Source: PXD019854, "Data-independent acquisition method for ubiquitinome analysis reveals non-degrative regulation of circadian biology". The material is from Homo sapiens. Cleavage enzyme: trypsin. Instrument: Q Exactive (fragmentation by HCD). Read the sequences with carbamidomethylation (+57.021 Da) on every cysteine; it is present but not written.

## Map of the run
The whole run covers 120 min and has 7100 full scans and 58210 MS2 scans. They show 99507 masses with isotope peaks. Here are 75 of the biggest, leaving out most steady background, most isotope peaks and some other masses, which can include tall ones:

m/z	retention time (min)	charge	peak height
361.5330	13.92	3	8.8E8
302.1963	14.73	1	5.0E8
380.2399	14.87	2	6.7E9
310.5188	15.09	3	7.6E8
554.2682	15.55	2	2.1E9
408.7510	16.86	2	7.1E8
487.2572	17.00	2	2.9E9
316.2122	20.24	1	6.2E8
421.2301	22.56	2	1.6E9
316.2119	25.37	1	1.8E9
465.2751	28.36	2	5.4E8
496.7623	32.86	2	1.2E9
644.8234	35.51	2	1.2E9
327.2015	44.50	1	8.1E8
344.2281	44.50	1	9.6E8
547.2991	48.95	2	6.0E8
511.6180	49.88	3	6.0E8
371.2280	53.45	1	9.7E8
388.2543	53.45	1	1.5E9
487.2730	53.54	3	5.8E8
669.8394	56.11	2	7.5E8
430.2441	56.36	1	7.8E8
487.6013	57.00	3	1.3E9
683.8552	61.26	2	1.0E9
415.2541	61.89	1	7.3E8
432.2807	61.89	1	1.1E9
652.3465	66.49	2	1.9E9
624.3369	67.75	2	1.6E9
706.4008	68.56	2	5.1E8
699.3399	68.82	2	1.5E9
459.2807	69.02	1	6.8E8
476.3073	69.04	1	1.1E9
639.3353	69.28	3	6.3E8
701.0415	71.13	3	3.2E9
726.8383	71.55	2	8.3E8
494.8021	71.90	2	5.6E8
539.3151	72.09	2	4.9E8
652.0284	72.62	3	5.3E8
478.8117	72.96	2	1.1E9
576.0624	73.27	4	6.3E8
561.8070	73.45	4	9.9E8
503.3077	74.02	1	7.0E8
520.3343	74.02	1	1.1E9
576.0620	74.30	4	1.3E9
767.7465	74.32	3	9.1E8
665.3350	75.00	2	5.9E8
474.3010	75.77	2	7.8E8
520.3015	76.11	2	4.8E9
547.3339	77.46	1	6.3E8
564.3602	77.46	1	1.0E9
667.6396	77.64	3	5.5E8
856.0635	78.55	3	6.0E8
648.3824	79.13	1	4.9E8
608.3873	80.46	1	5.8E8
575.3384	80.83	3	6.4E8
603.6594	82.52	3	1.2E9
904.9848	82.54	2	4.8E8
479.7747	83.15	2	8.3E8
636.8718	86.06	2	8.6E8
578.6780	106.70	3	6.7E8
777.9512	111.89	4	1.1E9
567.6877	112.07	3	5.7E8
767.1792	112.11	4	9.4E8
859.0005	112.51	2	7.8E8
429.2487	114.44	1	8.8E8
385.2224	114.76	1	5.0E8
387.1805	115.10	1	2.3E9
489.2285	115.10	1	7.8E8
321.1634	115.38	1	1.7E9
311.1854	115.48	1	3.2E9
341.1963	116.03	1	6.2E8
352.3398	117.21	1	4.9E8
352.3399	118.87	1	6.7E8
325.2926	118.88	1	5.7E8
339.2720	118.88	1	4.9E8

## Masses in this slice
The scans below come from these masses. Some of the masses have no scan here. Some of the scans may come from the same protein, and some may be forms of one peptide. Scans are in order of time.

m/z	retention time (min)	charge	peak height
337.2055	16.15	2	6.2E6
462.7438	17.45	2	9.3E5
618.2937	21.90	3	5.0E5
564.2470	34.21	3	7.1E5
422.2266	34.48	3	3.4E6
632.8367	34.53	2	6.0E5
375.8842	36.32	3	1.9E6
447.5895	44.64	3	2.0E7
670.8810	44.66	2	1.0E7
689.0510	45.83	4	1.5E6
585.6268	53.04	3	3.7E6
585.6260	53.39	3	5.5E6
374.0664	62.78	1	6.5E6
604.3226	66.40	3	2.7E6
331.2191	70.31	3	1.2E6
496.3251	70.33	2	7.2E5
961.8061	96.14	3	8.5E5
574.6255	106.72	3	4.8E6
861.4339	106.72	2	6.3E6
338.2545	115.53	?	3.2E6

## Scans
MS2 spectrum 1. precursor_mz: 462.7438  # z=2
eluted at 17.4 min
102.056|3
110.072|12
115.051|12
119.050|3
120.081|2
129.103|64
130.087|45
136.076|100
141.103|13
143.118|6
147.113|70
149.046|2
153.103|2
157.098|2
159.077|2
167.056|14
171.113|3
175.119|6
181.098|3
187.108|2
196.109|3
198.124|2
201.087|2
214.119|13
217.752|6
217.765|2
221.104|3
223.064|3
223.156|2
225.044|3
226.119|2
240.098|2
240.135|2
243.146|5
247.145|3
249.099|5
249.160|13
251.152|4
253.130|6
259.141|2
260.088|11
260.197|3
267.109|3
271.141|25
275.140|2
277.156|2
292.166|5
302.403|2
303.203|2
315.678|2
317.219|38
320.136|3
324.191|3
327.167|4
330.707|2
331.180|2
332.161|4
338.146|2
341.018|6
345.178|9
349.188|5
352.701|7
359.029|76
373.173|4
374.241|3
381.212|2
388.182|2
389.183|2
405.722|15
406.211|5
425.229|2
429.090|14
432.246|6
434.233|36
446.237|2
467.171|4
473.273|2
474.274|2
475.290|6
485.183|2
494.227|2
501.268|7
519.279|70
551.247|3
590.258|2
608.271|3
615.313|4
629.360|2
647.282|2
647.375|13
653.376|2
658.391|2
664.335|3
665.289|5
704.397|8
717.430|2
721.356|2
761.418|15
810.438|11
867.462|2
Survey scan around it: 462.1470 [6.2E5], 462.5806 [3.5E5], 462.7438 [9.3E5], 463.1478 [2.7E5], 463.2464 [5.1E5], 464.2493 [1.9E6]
Peptide call: KGYGSDGLK
Assignment confidence: 95%
Source protein: HMG box-containing protein 1 (HBP1, O60381)
Fragment matches: y1-H2O 129.103, y1-NH3 130.087, Imm-Y 136.076, y1 147.113, int GSD 260.088, y2 260.197, y3 317.219, b3-H2O 331.180, b3-NH3 332.161, b3 349.188, int SDGL 373.173, b4-NH3 389.183, b4 406.211, y4 432.246, y5-H2O 501.268, y5 519.279, b6-H2O 590.258, b6 608.271, b7-H2O 647.282, b7 665.289, y7-H2O 721.356

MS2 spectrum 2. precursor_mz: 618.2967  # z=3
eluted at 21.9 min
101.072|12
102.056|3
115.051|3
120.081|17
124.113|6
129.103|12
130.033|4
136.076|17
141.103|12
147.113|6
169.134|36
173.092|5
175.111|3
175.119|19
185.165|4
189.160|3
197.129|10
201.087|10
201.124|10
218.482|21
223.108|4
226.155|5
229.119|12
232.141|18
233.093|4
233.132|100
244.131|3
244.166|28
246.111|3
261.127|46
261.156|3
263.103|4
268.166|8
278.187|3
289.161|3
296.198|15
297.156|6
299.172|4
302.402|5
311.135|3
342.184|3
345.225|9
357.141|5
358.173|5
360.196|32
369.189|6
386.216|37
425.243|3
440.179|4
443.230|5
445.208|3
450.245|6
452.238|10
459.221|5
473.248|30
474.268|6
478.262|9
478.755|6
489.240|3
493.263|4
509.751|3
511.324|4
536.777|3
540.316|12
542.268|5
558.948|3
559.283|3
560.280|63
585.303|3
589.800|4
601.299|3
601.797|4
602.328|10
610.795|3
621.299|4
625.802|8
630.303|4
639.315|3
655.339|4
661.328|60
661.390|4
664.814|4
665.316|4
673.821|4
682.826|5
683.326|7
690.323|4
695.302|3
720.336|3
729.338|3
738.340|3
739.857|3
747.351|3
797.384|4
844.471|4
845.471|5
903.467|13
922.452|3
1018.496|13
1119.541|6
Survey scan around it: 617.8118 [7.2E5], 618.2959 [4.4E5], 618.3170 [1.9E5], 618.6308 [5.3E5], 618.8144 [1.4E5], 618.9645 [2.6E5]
Peptide call: M[+15.9949]LVESGTTDK[+114.0429]TSSPNR
Assignment confidence: 99%
Source protein: E3 ubiquitin-protein ligase HERC2 (HERC2, O95714)
Fragment matches: Imm-E 102.056, y1 175.119, b2-CH4SO 197.129, int VE-CO 201.124, int VE 229.119, a2 233.132, int SGT 246.111, b2 261.127, y2 289.161, b3-CH4SO 296.198, b3-H2O 342.184, int DK[+114.0429] 358.173, b3 360.196, y3-NH3 369.189, y3 386.216, b4-CH4SO 425.243, y7-H2O++ 443.230, y7++ 452.238, int TDK[+114.0429] 459.221, y4 473.248, b4 489.240, y8++ 509.751, y5-H2O 542.268, y5 560.280, y10-H2O++ 601.797, y10++ 610.795, y11-H2O++ 630.303, y11++ 639.315, y6 661.328, y12-H2O++ 673.821, y12++ 682.826, y12++ M+1 683.326, y13-H2O++ 738.340, y13++ 747.351, y7 903.467, y8 1018.496, y9 1119.541

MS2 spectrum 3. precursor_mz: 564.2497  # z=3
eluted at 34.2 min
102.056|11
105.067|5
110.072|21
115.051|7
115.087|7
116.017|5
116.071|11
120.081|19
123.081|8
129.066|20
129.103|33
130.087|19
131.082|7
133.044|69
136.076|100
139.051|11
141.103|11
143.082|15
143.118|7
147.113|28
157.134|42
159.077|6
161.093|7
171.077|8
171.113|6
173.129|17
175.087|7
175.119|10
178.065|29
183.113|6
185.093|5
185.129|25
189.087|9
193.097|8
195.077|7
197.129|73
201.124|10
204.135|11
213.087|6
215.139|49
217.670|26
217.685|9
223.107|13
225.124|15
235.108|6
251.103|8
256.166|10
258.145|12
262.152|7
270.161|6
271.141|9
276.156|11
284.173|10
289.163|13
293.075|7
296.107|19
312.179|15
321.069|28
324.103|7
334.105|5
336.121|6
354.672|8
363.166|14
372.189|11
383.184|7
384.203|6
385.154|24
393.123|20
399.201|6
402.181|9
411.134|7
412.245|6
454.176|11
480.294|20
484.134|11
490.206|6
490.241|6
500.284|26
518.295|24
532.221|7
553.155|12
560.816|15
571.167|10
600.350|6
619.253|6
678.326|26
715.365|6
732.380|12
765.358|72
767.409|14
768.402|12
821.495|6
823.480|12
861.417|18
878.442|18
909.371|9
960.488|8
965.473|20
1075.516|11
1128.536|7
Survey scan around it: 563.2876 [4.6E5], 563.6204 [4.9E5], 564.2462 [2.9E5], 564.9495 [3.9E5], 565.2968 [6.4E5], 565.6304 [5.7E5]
Peptide call: EICCYSISCK[+114.0429]EK
Assignment confidence: 99%
Source protein: ADP-ribosylation factor-like protein 8A (ARL8A, Q96BM9) (or a close relative)
Fragment matches: a1 102.056, y1-H2O 129.103, y1-NH3 130.087, Imm-C(cam) 133.044, Imm-Y 136.076, y1 147.113, a2 215.139, b2-H2O 225.124, y2-H2O 258.145, y2 276.156, y5++ 383.184, b3-H2O 385.154, int CYS-H2O 393.123, int CYS 411.134, int CCY 484.134, int SCK[+114.0429] 490.206, y3-H2O 500.284, y3 518.295, int CK[+114.0429]E 532.221, int CCYS 571.167, int SCK[+114.0429]E 619.253, y4 678.326, y5 765.358, y6-NH3 861.417, y6 878.442, y7 965.473, y8 1128.536

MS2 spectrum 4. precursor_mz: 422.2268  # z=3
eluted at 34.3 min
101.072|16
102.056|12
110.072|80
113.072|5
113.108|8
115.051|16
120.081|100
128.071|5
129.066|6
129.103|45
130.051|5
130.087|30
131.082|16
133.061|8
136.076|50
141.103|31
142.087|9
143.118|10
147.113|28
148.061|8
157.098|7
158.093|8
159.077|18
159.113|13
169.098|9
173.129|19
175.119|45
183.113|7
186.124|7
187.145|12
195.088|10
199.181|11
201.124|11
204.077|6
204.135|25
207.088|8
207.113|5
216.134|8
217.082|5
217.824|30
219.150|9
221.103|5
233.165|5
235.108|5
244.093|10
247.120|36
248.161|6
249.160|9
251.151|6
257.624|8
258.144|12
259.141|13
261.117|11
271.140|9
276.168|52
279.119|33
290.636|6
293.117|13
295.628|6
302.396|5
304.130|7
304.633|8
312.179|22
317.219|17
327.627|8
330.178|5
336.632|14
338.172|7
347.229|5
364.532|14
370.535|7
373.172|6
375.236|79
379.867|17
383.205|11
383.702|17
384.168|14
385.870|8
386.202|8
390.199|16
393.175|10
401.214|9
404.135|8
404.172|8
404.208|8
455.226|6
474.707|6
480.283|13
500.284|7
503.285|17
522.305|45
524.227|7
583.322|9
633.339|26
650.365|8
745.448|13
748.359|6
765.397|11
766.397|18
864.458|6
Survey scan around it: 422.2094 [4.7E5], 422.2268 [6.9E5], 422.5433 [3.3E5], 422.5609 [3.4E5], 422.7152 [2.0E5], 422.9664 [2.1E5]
Peptide call: ASK[+114.0429]VDQFVTR
Assignment confidence: 99%
Source protein: N-terminal EF-hand calcium-binding protein 3 (NECAB3, Q96P71)
Fragment matches: Imm-Q 101.072, Imm-F 120.081, a2 131.082, y1-NH3 158.093, b2 159.077, y1 175.119, y2-NH3 259.141, y2 276.168, y3 375.236, b3 401.214, b4 500.284, y4 522.305, y5-NH3 633.339, y5 650.365, y6-NH3 748.359, y6 765.397, y7 864.458

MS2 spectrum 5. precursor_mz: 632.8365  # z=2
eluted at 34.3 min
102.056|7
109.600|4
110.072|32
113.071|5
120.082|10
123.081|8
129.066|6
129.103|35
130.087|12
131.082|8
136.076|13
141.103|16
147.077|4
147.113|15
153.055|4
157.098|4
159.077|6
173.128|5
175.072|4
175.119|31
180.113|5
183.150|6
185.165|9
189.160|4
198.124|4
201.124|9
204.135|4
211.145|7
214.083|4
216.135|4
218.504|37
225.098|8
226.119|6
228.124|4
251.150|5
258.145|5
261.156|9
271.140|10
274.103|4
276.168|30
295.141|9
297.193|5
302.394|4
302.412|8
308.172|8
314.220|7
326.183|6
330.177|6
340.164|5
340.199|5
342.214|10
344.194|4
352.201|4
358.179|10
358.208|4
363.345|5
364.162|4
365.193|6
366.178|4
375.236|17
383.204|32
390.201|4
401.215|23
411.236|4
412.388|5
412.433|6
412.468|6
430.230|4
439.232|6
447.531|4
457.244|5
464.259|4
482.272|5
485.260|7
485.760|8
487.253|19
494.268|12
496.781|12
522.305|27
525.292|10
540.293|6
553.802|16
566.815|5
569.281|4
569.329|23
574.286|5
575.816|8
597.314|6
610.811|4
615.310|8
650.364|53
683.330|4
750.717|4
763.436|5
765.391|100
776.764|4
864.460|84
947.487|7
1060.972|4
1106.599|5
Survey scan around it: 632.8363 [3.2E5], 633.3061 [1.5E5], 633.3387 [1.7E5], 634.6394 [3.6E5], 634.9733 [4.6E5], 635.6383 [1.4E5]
The same neutral mass as scan 4, at another charge and at about the same time. Shared peaks include that scan's b3, y1, y2, y3, y4, y5, y6 and y7.
Peptide call: ASK[+114.0429]VDQFVTR
Assignment confidence: 99%
Source protein: N-terminal EF-hand calcium-binding protein 3 (NECAB3, Q96P71)
Fragment matches: Imm-F 120.082, a2 131.082, b2 159.077, int VT-CO 173.128, y1 175.119, int VT 201.124, y2 276.168, int K[+114.0429]V-CO 314.220, int SK[+114.0429] 330.177, int K[+114.0429]V 342.214, y3-NH3 358.208, y3 375.236, b3 401.215, int K[+114.0429]VD 457.244, b4-H2O 482.272, y4 522.305, y8++ 553.802, y9++ 597.314, b5 615.310, y5 650.364, y6 765.391, y7 864.460, y8 1106.599

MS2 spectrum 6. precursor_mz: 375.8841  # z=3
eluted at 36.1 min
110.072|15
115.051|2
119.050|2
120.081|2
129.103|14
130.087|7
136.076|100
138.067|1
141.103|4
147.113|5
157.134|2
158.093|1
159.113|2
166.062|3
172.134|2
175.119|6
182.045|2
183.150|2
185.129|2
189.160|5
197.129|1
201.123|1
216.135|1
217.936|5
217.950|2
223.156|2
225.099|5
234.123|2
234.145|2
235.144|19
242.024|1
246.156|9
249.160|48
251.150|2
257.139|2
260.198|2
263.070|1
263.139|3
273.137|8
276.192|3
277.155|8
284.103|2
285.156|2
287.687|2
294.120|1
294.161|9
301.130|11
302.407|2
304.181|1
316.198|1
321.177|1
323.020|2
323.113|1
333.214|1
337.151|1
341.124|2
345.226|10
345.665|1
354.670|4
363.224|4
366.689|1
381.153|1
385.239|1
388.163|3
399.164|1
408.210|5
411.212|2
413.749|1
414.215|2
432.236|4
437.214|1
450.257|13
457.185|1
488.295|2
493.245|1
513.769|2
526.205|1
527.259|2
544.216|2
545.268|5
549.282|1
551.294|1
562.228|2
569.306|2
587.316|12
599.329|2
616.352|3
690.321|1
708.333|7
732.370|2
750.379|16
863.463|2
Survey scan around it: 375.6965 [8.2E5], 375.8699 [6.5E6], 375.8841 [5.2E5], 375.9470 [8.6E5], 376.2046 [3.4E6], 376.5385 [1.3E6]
Peptide call: LADPLQK[+114.0429]AR
Assignment confidence: 90%
Source protein: Dynein regulatory complex subunit 4 (GAS8, O95995)
Fragment matches: a2 157.134, y1-NH3 158.093, y1 175.119, b2 185.129, y2 246.156, y6++ 413.749, b7-NH3++ 432.236, y3 488.295, y4-NH3 599.329, y4 616.352, b7-NH3 863.463

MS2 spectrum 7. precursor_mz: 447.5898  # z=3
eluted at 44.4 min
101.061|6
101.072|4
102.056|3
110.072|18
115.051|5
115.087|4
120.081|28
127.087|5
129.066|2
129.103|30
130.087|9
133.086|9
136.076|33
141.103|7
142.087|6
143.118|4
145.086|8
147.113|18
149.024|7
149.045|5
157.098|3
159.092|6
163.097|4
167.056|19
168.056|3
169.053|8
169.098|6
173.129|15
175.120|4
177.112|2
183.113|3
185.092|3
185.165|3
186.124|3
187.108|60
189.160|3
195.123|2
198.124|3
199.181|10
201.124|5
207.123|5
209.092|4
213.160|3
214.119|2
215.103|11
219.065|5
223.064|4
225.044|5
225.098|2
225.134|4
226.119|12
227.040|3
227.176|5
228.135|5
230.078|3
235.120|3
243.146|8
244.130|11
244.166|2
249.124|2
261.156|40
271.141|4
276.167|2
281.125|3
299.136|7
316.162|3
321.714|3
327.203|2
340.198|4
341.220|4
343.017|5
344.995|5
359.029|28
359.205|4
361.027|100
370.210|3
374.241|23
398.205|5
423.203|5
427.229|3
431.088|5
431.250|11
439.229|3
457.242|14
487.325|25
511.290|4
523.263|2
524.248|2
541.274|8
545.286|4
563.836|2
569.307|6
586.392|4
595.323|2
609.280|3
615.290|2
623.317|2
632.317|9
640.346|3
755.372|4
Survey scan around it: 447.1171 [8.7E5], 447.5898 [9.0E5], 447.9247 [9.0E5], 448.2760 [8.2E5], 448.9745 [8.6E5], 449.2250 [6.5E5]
Peptide call: DVK[+114.0429]PSNVLINK
Assignment confidence: 99%
Source protein: Dual specificity mitogen-activated protein kinase kinase 3 (MAP2K3, P46734)
Fragment matches: y1-H2O 129.103, y1-NH3 130.087, y1 147.113, a2 187.108, b2 215.103, y2-H2O 243.146, y2-NH3 244.130, y4++ 244.166, y2 261.156, int PSN-H2O 281.125, int PSN 299.136, int NVL 327.203, int LIN 341.220, y3 374.241, int PSNV 398.205, int K[+114.0429]PS 427.229, b3-H2O 439.229, b3 457.242, y4 487.325, int PSNVL 511.290, int K[+114.0429]PSN 541.274, y9++ 563.836, y5 586.392, b5-H2O 623.317, b6 755.372

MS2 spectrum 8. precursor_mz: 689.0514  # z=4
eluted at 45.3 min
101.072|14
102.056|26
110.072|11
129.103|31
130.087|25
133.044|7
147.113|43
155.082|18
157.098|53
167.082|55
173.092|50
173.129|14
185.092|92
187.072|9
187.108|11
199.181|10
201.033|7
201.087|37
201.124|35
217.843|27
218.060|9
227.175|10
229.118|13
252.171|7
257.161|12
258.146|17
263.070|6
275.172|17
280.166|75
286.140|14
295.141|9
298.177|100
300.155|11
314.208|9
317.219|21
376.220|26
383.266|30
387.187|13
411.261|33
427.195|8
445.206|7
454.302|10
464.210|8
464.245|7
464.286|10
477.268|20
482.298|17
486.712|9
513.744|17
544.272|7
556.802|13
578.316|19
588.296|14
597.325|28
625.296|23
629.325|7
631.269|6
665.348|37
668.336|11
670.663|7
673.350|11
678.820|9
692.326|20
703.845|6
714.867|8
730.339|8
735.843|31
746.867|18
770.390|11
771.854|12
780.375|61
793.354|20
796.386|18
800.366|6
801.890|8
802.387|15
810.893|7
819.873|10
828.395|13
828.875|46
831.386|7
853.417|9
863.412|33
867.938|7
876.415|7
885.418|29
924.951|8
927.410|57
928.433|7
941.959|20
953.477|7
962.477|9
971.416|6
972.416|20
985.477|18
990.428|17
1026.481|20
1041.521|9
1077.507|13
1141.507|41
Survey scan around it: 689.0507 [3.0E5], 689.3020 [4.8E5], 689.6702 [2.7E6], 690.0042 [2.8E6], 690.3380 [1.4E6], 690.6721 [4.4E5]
Peptide call: AEGCDNEEDLQM[+15.9949]GIHK[+114.0429]GYGSDGLK
Assignment confidence: 90%
Source protein: HMG box-containing protein 1 (HBP1, O60381)
Fragment matches: Imm-Q 101.072, Imm-E 102.056, Imm-H 110.072, y1-H2O 129.103, y1-NH3 130.087, Imm-C(cam) 133.044, y1 147.113, a2 173.092, b2 201.087, y3 317.219, y10++ 588.296, y12++ 673.350, y13-CH4SO++ 714.867, y13++ 746.867, y8 796.386, y14-H2O++ 801.890, y14-NH3++ 802.387, y14++ 810.893, y16++ 924.951

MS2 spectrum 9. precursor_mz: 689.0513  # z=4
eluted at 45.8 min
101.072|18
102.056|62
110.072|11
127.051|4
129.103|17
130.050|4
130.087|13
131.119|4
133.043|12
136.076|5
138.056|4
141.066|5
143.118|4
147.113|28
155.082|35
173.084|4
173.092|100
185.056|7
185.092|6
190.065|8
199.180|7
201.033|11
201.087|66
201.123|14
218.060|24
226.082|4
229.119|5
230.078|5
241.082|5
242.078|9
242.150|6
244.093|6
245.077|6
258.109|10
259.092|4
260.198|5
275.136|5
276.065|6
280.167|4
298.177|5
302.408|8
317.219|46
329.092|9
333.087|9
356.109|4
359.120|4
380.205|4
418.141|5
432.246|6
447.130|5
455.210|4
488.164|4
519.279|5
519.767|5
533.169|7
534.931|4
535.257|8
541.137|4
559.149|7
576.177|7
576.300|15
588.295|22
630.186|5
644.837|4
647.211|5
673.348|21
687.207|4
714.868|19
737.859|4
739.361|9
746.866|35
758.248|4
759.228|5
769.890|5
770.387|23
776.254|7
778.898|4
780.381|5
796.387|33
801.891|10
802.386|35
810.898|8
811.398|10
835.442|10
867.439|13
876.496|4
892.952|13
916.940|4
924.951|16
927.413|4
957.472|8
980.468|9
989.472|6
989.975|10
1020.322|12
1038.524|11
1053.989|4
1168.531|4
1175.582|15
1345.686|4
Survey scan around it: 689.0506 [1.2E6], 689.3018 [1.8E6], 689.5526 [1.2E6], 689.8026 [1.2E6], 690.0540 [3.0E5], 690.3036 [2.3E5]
The same precursor as scan 8. Shared peaks include that scan's y1, y3, y8, y10++, y12++, y13++, y14++ and y16++.
Peptide call: AEGCDNEEDLQM[+15.9949]GIHK[+114.0429]GYGSDGLK
Assignment confidence: 99%
Source protein: HMG box-containing protein 1 (HBP1, O60381)
Fragment matches: Imm-Q 101.072, Imm-E 102.056, Imm-H 110.072, y1-H2O 129.103, y1-NH3 130.087, Imm-C(cam) 133.043, Imm-Y 136.076, y1 147.113, a2 173.092, int GC-CO 190.065, b2 201.087, int DL-CO 201.123, int GC 218.060, int NE-H2O 226.082, int DL 229.119, int DN 230.078, int EE-H2O 241.082, int LQ 242.150, int NE 244.093, int ED 245.077, b3 258.109, int EE 259.092, y2 260.198, int CD 276.065, y3 317.219, int GCD 333.087, int DNE 359.120, int HK[+114.0429] 380.205, b4 418.141, y4 432.246, int GCDN 447.130, int M[+15.9949]GIH 455.210, int DNEE 488.164, y5 519.279, y9++ 519.767, b5 533.169, y6 576.300, y10++ 588.295, b6-NH3 630.186, y11++ 644.837, b6 647.211, y12++ 673.348, y13-CH4SO++ 714.868, y13-H2O++ 737.859, y7 739.361, y13++ 746.866, b7-H2O 758.248, b7-NH3 759.228, b7 776.254, y14-CH4SO++ 778.898, y8 796.387, y14-H2O++ 801.891, y14-NH3++ 802.386, y14++ 810.898, y14++ M+1 811.398, y15-CH4SO++ 835.442, y15++ 867.439, y16-CH4SO++ 892.952, y16++ 924.951, y17-CH4SO++ 957.472, y17-H2O++ 980.468, y17++ 989.472, y17++ M+1 989.975, b9 1020.322, y9 1038.524, y18++ 1053.989, y20++ 1168.531, y10 1175.582, y12 1345.686

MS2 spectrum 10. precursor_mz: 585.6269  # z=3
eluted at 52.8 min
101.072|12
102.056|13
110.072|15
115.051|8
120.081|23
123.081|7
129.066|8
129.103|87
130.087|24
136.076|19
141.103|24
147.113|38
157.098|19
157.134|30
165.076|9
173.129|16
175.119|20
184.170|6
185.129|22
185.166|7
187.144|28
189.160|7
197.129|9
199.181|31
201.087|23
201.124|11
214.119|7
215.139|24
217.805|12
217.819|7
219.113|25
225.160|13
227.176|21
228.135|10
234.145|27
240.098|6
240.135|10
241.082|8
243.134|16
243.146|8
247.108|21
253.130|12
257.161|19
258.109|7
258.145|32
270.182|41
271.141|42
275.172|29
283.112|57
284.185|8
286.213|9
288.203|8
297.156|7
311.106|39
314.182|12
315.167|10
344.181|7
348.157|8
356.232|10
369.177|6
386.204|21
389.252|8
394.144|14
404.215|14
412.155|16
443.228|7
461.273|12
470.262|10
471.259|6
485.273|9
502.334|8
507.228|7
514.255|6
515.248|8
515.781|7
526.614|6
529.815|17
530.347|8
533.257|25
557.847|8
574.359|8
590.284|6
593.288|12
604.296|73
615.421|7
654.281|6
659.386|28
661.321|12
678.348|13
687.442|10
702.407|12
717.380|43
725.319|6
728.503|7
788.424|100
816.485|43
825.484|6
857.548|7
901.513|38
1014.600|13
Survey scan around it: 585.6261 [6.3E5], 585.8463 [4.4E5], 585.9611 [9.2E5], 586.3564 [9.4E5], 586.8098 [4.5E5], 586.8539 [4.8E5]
Peptide call: M[+15.9949]YTLEAK[+114.0429]ALAEEQK
Assignment confidence: 99%
Source protein: HMG box-containing protein 1 (HBP1, O60381)
Fragment matches: Imm-Q 101.072, Imm-E 102.056, y1-H2O 129.103, y1-NH3 130.087, Imm-Y 136.076, y1 147.113, b2-CH4SO 247.108, y2-H2O 257.161, y2-NH3 258.145, y2 275.172, a2 283.112, b2 311.106, int TLE 344.181, b3-CH4SO 348.157, y3-H2O 386.204, b3-H2O 394.144, y3 404.215, b3 412.155, int EAK[+114.0429] 443.228, b4-H2O 507.228, y4-H2O 515.248, y8++ 515.781, y4 533.257, b5-CH4SO 590.284, y5 604.296, b5 654.281, b6-CH4SO 661.321, y6 717.380, b6 725.319, y7 788.424

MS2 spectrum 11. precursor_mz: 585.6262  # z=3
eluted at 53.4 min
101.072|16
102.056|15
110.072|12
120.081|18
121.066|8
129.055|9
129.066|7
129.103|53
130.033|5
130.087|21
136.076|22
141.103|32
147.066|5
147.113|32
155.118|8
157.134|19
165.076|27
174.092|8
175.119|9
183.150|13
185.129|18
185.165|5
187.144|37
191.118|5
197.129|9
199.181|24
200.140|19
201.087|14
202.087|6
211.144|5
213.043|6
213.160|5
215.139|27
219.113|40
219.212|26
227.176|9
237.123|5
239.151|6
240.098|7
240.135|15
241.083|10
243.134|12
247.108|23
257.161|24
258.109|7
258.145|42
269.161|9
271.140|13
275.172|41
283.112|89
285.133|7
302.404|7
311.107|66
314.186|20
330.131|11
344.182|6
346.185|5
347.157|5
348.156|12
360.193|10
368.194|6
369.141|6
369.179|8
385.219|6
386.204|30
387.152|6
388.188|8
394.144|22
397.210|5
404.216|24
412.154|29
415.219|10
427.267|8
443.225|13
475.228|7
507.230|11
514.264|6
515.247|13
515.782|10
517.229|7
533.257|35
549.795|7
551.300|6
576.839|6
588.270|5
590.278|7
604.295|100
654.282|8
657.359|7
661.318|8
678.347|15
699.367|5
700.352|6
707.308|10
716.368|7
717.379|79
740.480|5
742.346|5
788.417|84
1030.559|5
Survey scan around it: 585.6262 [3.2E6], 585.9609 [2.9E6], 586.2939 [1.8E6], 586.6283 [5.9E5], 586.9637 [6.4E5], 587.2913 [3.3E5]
Same precursor as scan 10. Shared peaks include scan 10's y1, y2, y3, y4, y5, y6, y7 and y8++.
Peptide call: M[+15.9949]YTLEAK[+114.0429]ALAEEQK
Assignment confidence: 99%
Source protein: HMG box-containing protein 1 (HBP1, O60381)
Fragment matches: Imm-Q 101.072, Imm-E 102.056, y1-H2O 129.103, y1-NH3 130.087, Imm-Y 136.076, y1 147.113, int AL-CO 157.134, int AL 185.129, int TL-CO 187.144, int TL-H2O 197.129, int EA 201.087, int TL 215.139, int EQ-H2O 240.098, int LE 243.134, b2-CH4SO 247.108, y2-H2O 257.161, int EQ 258.109, y2-NH3 258.145, y2 275.172, a2 283.112, b2 311.107, int AK[+114.0429] 314.186, int AEE 330.131, int TLE 344.182, b3-CH4SO 348.156, int EEQ-H2O 369.141, int AK[+114.0429]A 385.219, y3-H2O 386.204, int EEQ 387.152, b3-H2O 394.144, y3 404.216, b3 412.154, int TLEA 415.219, int K[+114.0429]AL 427.267, int EAK[+114.0429] 443.225, b7-H2O++ 475.228, b4-H2O 507.230, int EAK[+114.0429]A 514.264, y4-H2O 515.247, y8++ 515.782, y4 533.257, y9++ 551.300, y5 604.295, b5 654.282, b6-CH4SO 661.318, y6-H2O 699.367, y6-NH3 700.352, b6-H2O 707.308, y6 717.379, y7 788.417, y8 1030.559

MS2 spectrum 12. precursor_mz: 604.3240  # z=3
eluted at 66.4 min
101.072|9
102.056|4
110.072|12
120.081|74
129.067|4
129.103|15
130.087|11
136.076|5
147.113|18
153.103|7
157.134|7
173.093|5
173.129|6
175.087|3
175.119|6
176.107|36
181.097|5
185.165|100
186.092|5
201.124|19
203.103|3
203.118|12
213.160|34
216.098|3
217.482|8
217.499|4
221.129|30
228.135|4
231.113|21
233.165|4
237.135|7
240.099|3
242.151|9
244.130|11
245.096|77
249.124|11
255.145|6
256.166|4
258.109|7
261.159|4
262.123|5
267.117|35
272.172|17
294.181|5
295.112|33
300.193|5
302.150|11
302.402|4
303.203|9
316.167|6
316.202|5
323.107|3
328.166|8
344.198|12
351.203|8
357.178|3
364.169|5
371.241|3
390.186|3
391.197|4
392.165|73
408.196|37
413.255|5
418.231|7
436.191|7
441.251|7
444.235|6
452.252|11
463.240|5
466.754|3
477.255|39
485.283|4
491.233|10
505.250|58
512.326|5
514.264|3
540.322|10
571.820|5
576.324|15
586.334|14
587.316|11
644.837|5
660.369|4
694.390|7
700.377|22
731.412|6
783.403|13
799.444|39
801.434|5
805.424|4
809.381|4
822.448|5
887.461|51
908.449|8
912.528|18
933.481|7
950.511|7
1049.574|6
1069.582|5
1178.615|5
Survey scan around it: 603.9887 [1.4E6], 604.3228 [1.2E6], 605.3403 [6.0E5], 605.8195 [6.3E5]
Peptide call: FTAAIQEVQQK[+114.0429]TGFK at M+1
Assignment confidence: 99%
Source protein: Dynein regulatory complex subunit 4 (GAS8, O95995)
Fragment matches: Imm-Q 101.072, Imm-E 102.056, Imm-F 120.081, y1-H2O 129.103, y1-NH3 130.087, y1 147.113, y3++ 176.107, a2 221.129, b2-H2O 231.113, int TAA 244.130, b2 249.124, int AAI 256.166, y2 294.181, b3-H2O 302.150, y3 351.203, int QEV 357.178, b4 391.197, y4 452.252, y7-H2O++ 466.754, y10-H2O++ 644.837, y5 694.390, y6-NH3 805.424, y6 822.448, y7-NH3 933.481, y7 950.511, y8 1049.574, y9 1178.615

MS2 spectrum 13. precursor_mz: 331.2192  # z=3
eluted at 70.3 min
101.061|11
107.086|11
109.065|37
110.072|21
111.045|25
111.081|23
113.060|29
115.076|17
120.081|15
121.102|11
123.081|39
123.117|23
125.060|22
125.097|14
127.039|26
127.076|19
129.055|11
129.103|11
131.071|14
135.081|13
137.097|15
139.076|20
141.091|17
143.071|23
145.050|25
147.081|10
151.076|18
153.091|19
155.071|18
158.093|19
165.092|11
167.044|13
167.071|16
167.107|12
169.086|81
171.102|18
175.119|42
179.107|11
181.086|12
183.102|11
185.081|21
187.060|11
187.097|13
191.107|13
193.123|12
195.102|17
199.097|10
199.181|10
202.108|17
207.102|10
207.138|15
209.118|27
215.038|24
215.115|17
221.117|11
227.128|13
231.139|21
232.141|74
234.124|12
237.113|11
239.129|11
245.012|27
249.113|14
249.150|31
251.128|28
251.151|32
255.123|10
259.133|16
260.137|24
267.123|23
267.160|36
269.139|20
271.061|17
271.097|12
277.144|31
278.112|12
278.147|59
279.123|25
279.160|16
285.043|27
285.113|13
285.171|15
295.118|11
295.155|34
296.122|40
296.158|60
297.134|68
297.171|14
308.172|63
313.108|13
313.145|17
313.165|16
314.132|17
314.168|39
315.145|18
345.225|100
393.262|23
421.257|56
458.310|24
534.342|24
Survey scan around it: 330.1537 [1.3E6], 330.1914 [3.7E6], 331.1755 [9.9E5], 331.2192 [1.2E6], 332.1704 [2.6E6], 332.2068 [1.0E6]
Peptide call: IHGLILLGR
Assignment confidence: 99%
Source protein: E3 ubiquitin-protein ligase HERC2 (HERC2, O95714)
Fragment matches: Imm-H 110.072, y1-NH3 158.093, y1 175.119, y2-NH3 215.115, y2 232.141, b2 251.151, b3 308.172, y3 345.225, a4 393.262, b4 421.257, y4 458.310, b5 534.342

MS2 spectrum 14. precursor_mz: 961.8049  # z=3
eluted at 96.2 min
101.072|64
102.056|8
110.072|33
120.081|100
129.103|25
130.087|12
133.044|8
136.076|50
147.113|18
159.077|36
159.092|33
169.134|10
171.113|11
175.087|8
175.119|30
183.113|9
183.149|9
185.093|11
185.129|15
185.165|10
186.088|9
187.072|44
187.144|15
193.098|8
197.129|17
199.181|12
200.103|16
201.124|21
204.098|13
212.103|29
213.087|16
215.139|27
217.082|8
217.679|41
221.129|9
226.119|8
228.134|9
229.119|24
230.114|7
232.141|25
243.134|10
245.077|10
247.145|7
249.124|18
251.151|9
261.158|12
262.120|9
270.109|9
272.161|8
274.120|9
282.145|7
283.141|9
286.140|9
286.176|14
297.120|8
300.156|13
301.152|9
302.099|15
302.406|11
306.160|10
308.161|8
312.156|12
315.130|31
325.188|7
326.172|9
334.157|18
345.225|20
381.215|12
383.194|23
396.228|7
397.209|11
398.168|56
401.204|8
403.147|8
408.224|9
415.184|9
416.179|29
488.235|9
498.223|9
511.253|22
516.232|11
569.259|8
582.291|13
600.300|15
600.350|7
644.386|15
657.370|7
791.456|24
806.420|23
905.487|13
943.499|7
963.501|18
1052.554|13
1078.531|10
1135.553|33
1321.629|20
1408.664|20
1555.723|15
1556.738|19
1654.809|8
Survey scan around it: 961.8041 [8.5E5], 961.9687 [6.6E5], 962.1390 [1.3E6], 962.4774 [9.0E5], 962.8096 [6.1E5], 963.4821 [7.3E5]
Peptide call: DAQTLALTDEGLVFSWGDGDFGK[+114.0429]LGR at M+1
Assignment confidence: 99%
Source protein: E3 ubiquitin-protein ligase HERC2 (HERC2, O95714)
Fragment matches: Imm-Q 101.072, Imm-E 102.056, Imm-F 120.081, a2 159.077, Imm-W 159.092, y1 175.119, b2 187.072, y2 232.141, int EGL-H2O 282.145, int AQT-H2O 283.141, int TLA 286.176, b3-H2O 297.120, int EGL 300.156, int AQT 301.152, int DEG 302.099, b3 315.130, y3 345.225, y6++ 396.228, b4-H2O 398.168, int ALTD 401.204, int TDEG 403.147, int DEGL 415.184, b4 416.179, b5-H2O 511.253, b6-H2O 582.291, b6 600.300, y5 644.386, y6 791.456, y8 963.501, y9 1078.531, y10 1135.553, y11 1321.629, y12 1408.664, y13 1555.723, y13 M+1 1556.738, y14 1654.809

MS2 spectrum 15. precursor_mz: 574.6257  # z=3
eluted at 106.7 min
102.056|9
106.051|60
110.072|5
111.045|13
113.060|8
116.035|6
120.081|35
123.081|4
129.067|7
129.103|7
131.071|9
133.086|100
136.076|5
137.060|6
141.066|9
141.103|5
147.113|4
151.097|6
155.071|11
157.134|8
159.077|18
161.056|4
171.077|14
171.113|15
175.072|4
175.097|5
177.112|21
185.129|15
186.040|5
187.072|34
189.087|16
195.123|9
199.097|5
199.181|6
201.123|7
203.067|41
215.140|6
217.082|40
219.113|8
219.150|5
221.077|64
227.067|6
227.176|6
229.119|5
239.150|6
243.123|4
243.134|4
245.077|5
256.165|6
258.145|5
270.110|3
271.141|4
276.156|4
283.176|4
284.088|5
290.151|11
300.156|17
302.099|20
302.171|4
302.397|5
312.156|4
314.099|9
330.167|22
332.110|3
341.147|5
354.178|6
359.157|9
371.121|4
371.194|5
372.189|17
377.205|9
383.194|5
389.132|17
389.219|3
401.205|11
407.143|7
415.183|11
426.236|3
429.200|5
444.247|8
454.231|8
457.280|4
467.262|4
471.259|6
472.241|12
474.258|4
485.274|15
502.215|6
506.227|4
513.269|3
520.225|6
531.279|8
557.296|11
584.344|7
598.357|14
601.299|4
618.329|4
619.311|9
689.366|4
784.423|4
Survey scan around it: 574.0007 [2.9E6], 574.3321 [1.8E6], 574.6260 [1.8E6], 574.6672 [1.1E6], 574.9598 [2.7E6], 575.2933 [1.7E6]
Peptide call: TDIAAFVK[+114.0429]EILGEDS
Assignment confidence: 99%
Source protein: Dual specificity mitogen-activated protein kinase kinase 3 (MAP2K3, P46734)
Fragment matches: Imm-E 102.056, y1 106.051, Imm-F 120.081, a2 189.087, y2-H2O 203.067, b2 217.082, y2 221.077, int IAA 256.165, int GED-H2O 284.088, int AAF 290.151, int DIA 300.156, int GED 302.099, a3 302.171, b3-H2O 312.156, b3 330.167, y3-H2O 332.110, int DIAA 371.194, b4-H2O 383.194, y4-H2O 389.132, int AAFV 389.219, b4 401.205, y4 407.143, int LGED 415.183, a5 444.247, b5-H2O 454.231, int K[+114.0429]EI-H2O 467.262, int VK[+114.0429]E 471.259, b5 472.241, int K[+114.0429]EI 485.274, y5-H2O 502.215, y5 520.225, int VK[+114.0429]EI 584.344, int K[+114.0429]EIL 598.357, b6-H2O 601.299, int FVK[+114.0429]E 618.329, b6 619.311

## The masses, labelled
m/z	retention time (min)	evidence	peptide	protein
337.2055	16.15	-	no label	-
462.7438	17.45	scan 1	KGYGSDGLK	HBP1
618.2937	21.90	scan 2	M[+15.9949]LVESGTTDK[+114.0429]TSSPNR	HERC2
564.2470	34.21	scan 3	EICCYSISCK[+114.0429]EK	ARL8A (or a close relative)
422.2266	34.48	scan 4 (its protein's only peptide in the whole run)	ASK[+114.0429]VDQFVTR	NECAB3 (rests on one peptide)
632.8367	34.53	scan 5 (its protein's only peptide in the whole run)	ASK[+114.0429]VDQFVTR	NECAB3 (rests on one peptide)
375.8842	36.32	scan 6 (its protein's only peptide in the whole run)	LADPLQK[+114.0429]AR	GAS8 (rests on one peptide)
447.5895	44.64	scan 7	DVK[+114.0429]PSNVLINK	MAP2K3
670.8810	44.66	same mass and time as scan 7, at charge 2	DVK[+114.0429]PSNVLINK	MAP2K3
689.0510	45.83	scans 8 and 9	AEGCDNEEDLQM[+15.9949]GIHK[+114.0429]GYGSDGLK	HBP1
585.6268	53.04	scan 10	M[+15.9949]YTLEAK[+114.0429]ALAEEQK	HBP1
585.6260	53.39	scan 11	M[+15.9949]YTLEAK[+114.0429]ALAEEQK	HBP1
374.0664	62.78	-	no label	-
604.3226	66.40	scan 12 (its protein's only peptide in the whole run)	FTAAIQEVQQK[+114.0429]TGFK at M+1	GAS8 (rests on one peptide)
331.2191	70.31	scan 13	IHGLILLGR	HERC2
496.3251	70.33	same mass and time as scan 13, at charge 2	IHGLILLGR	HERC2
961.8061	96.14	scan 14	DAQTLALTDEGLVFSWGDGDFGK[+114.0429]LGR at M+1	HERC2
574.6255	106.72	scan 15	TDIAAFVK[+114.0429]EILGEDS	MAP2K3
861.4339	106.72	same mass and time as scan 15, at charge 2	TDIAAFVK[+114.0429]EILGEDS	MAP2K3
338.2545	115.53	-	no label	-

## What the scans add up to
- Scans 1, 8, 9, 10 and 11: 3 peptides of HMG box-containing protein 1 (HBP1, O60381). These scans cover residues 240-263 and 482-495 of its 514 residues.
- Scans 2, 13 and 14: 3 peptides of E3 ubiquitin-protein ligase HERC2 (HERC2, O95714). These scans cover residues 1999-2014, 2904-2912 and 3162-3187 of its 4834 residues.
- Scans 6 and 12: 2 peptides of Dynein regulatory complex subunit 4 (GAS8, O95995). These scans cover residues 279-287 and 349-363 of its 478 residues.
- Scans 7 and 15: 2 peptides of Dual specificity mitogen-activated protein kinase kinase 3 (MAP2K3, P46734). These scans cover residues 190-200 and 333-347 of its 347 residues.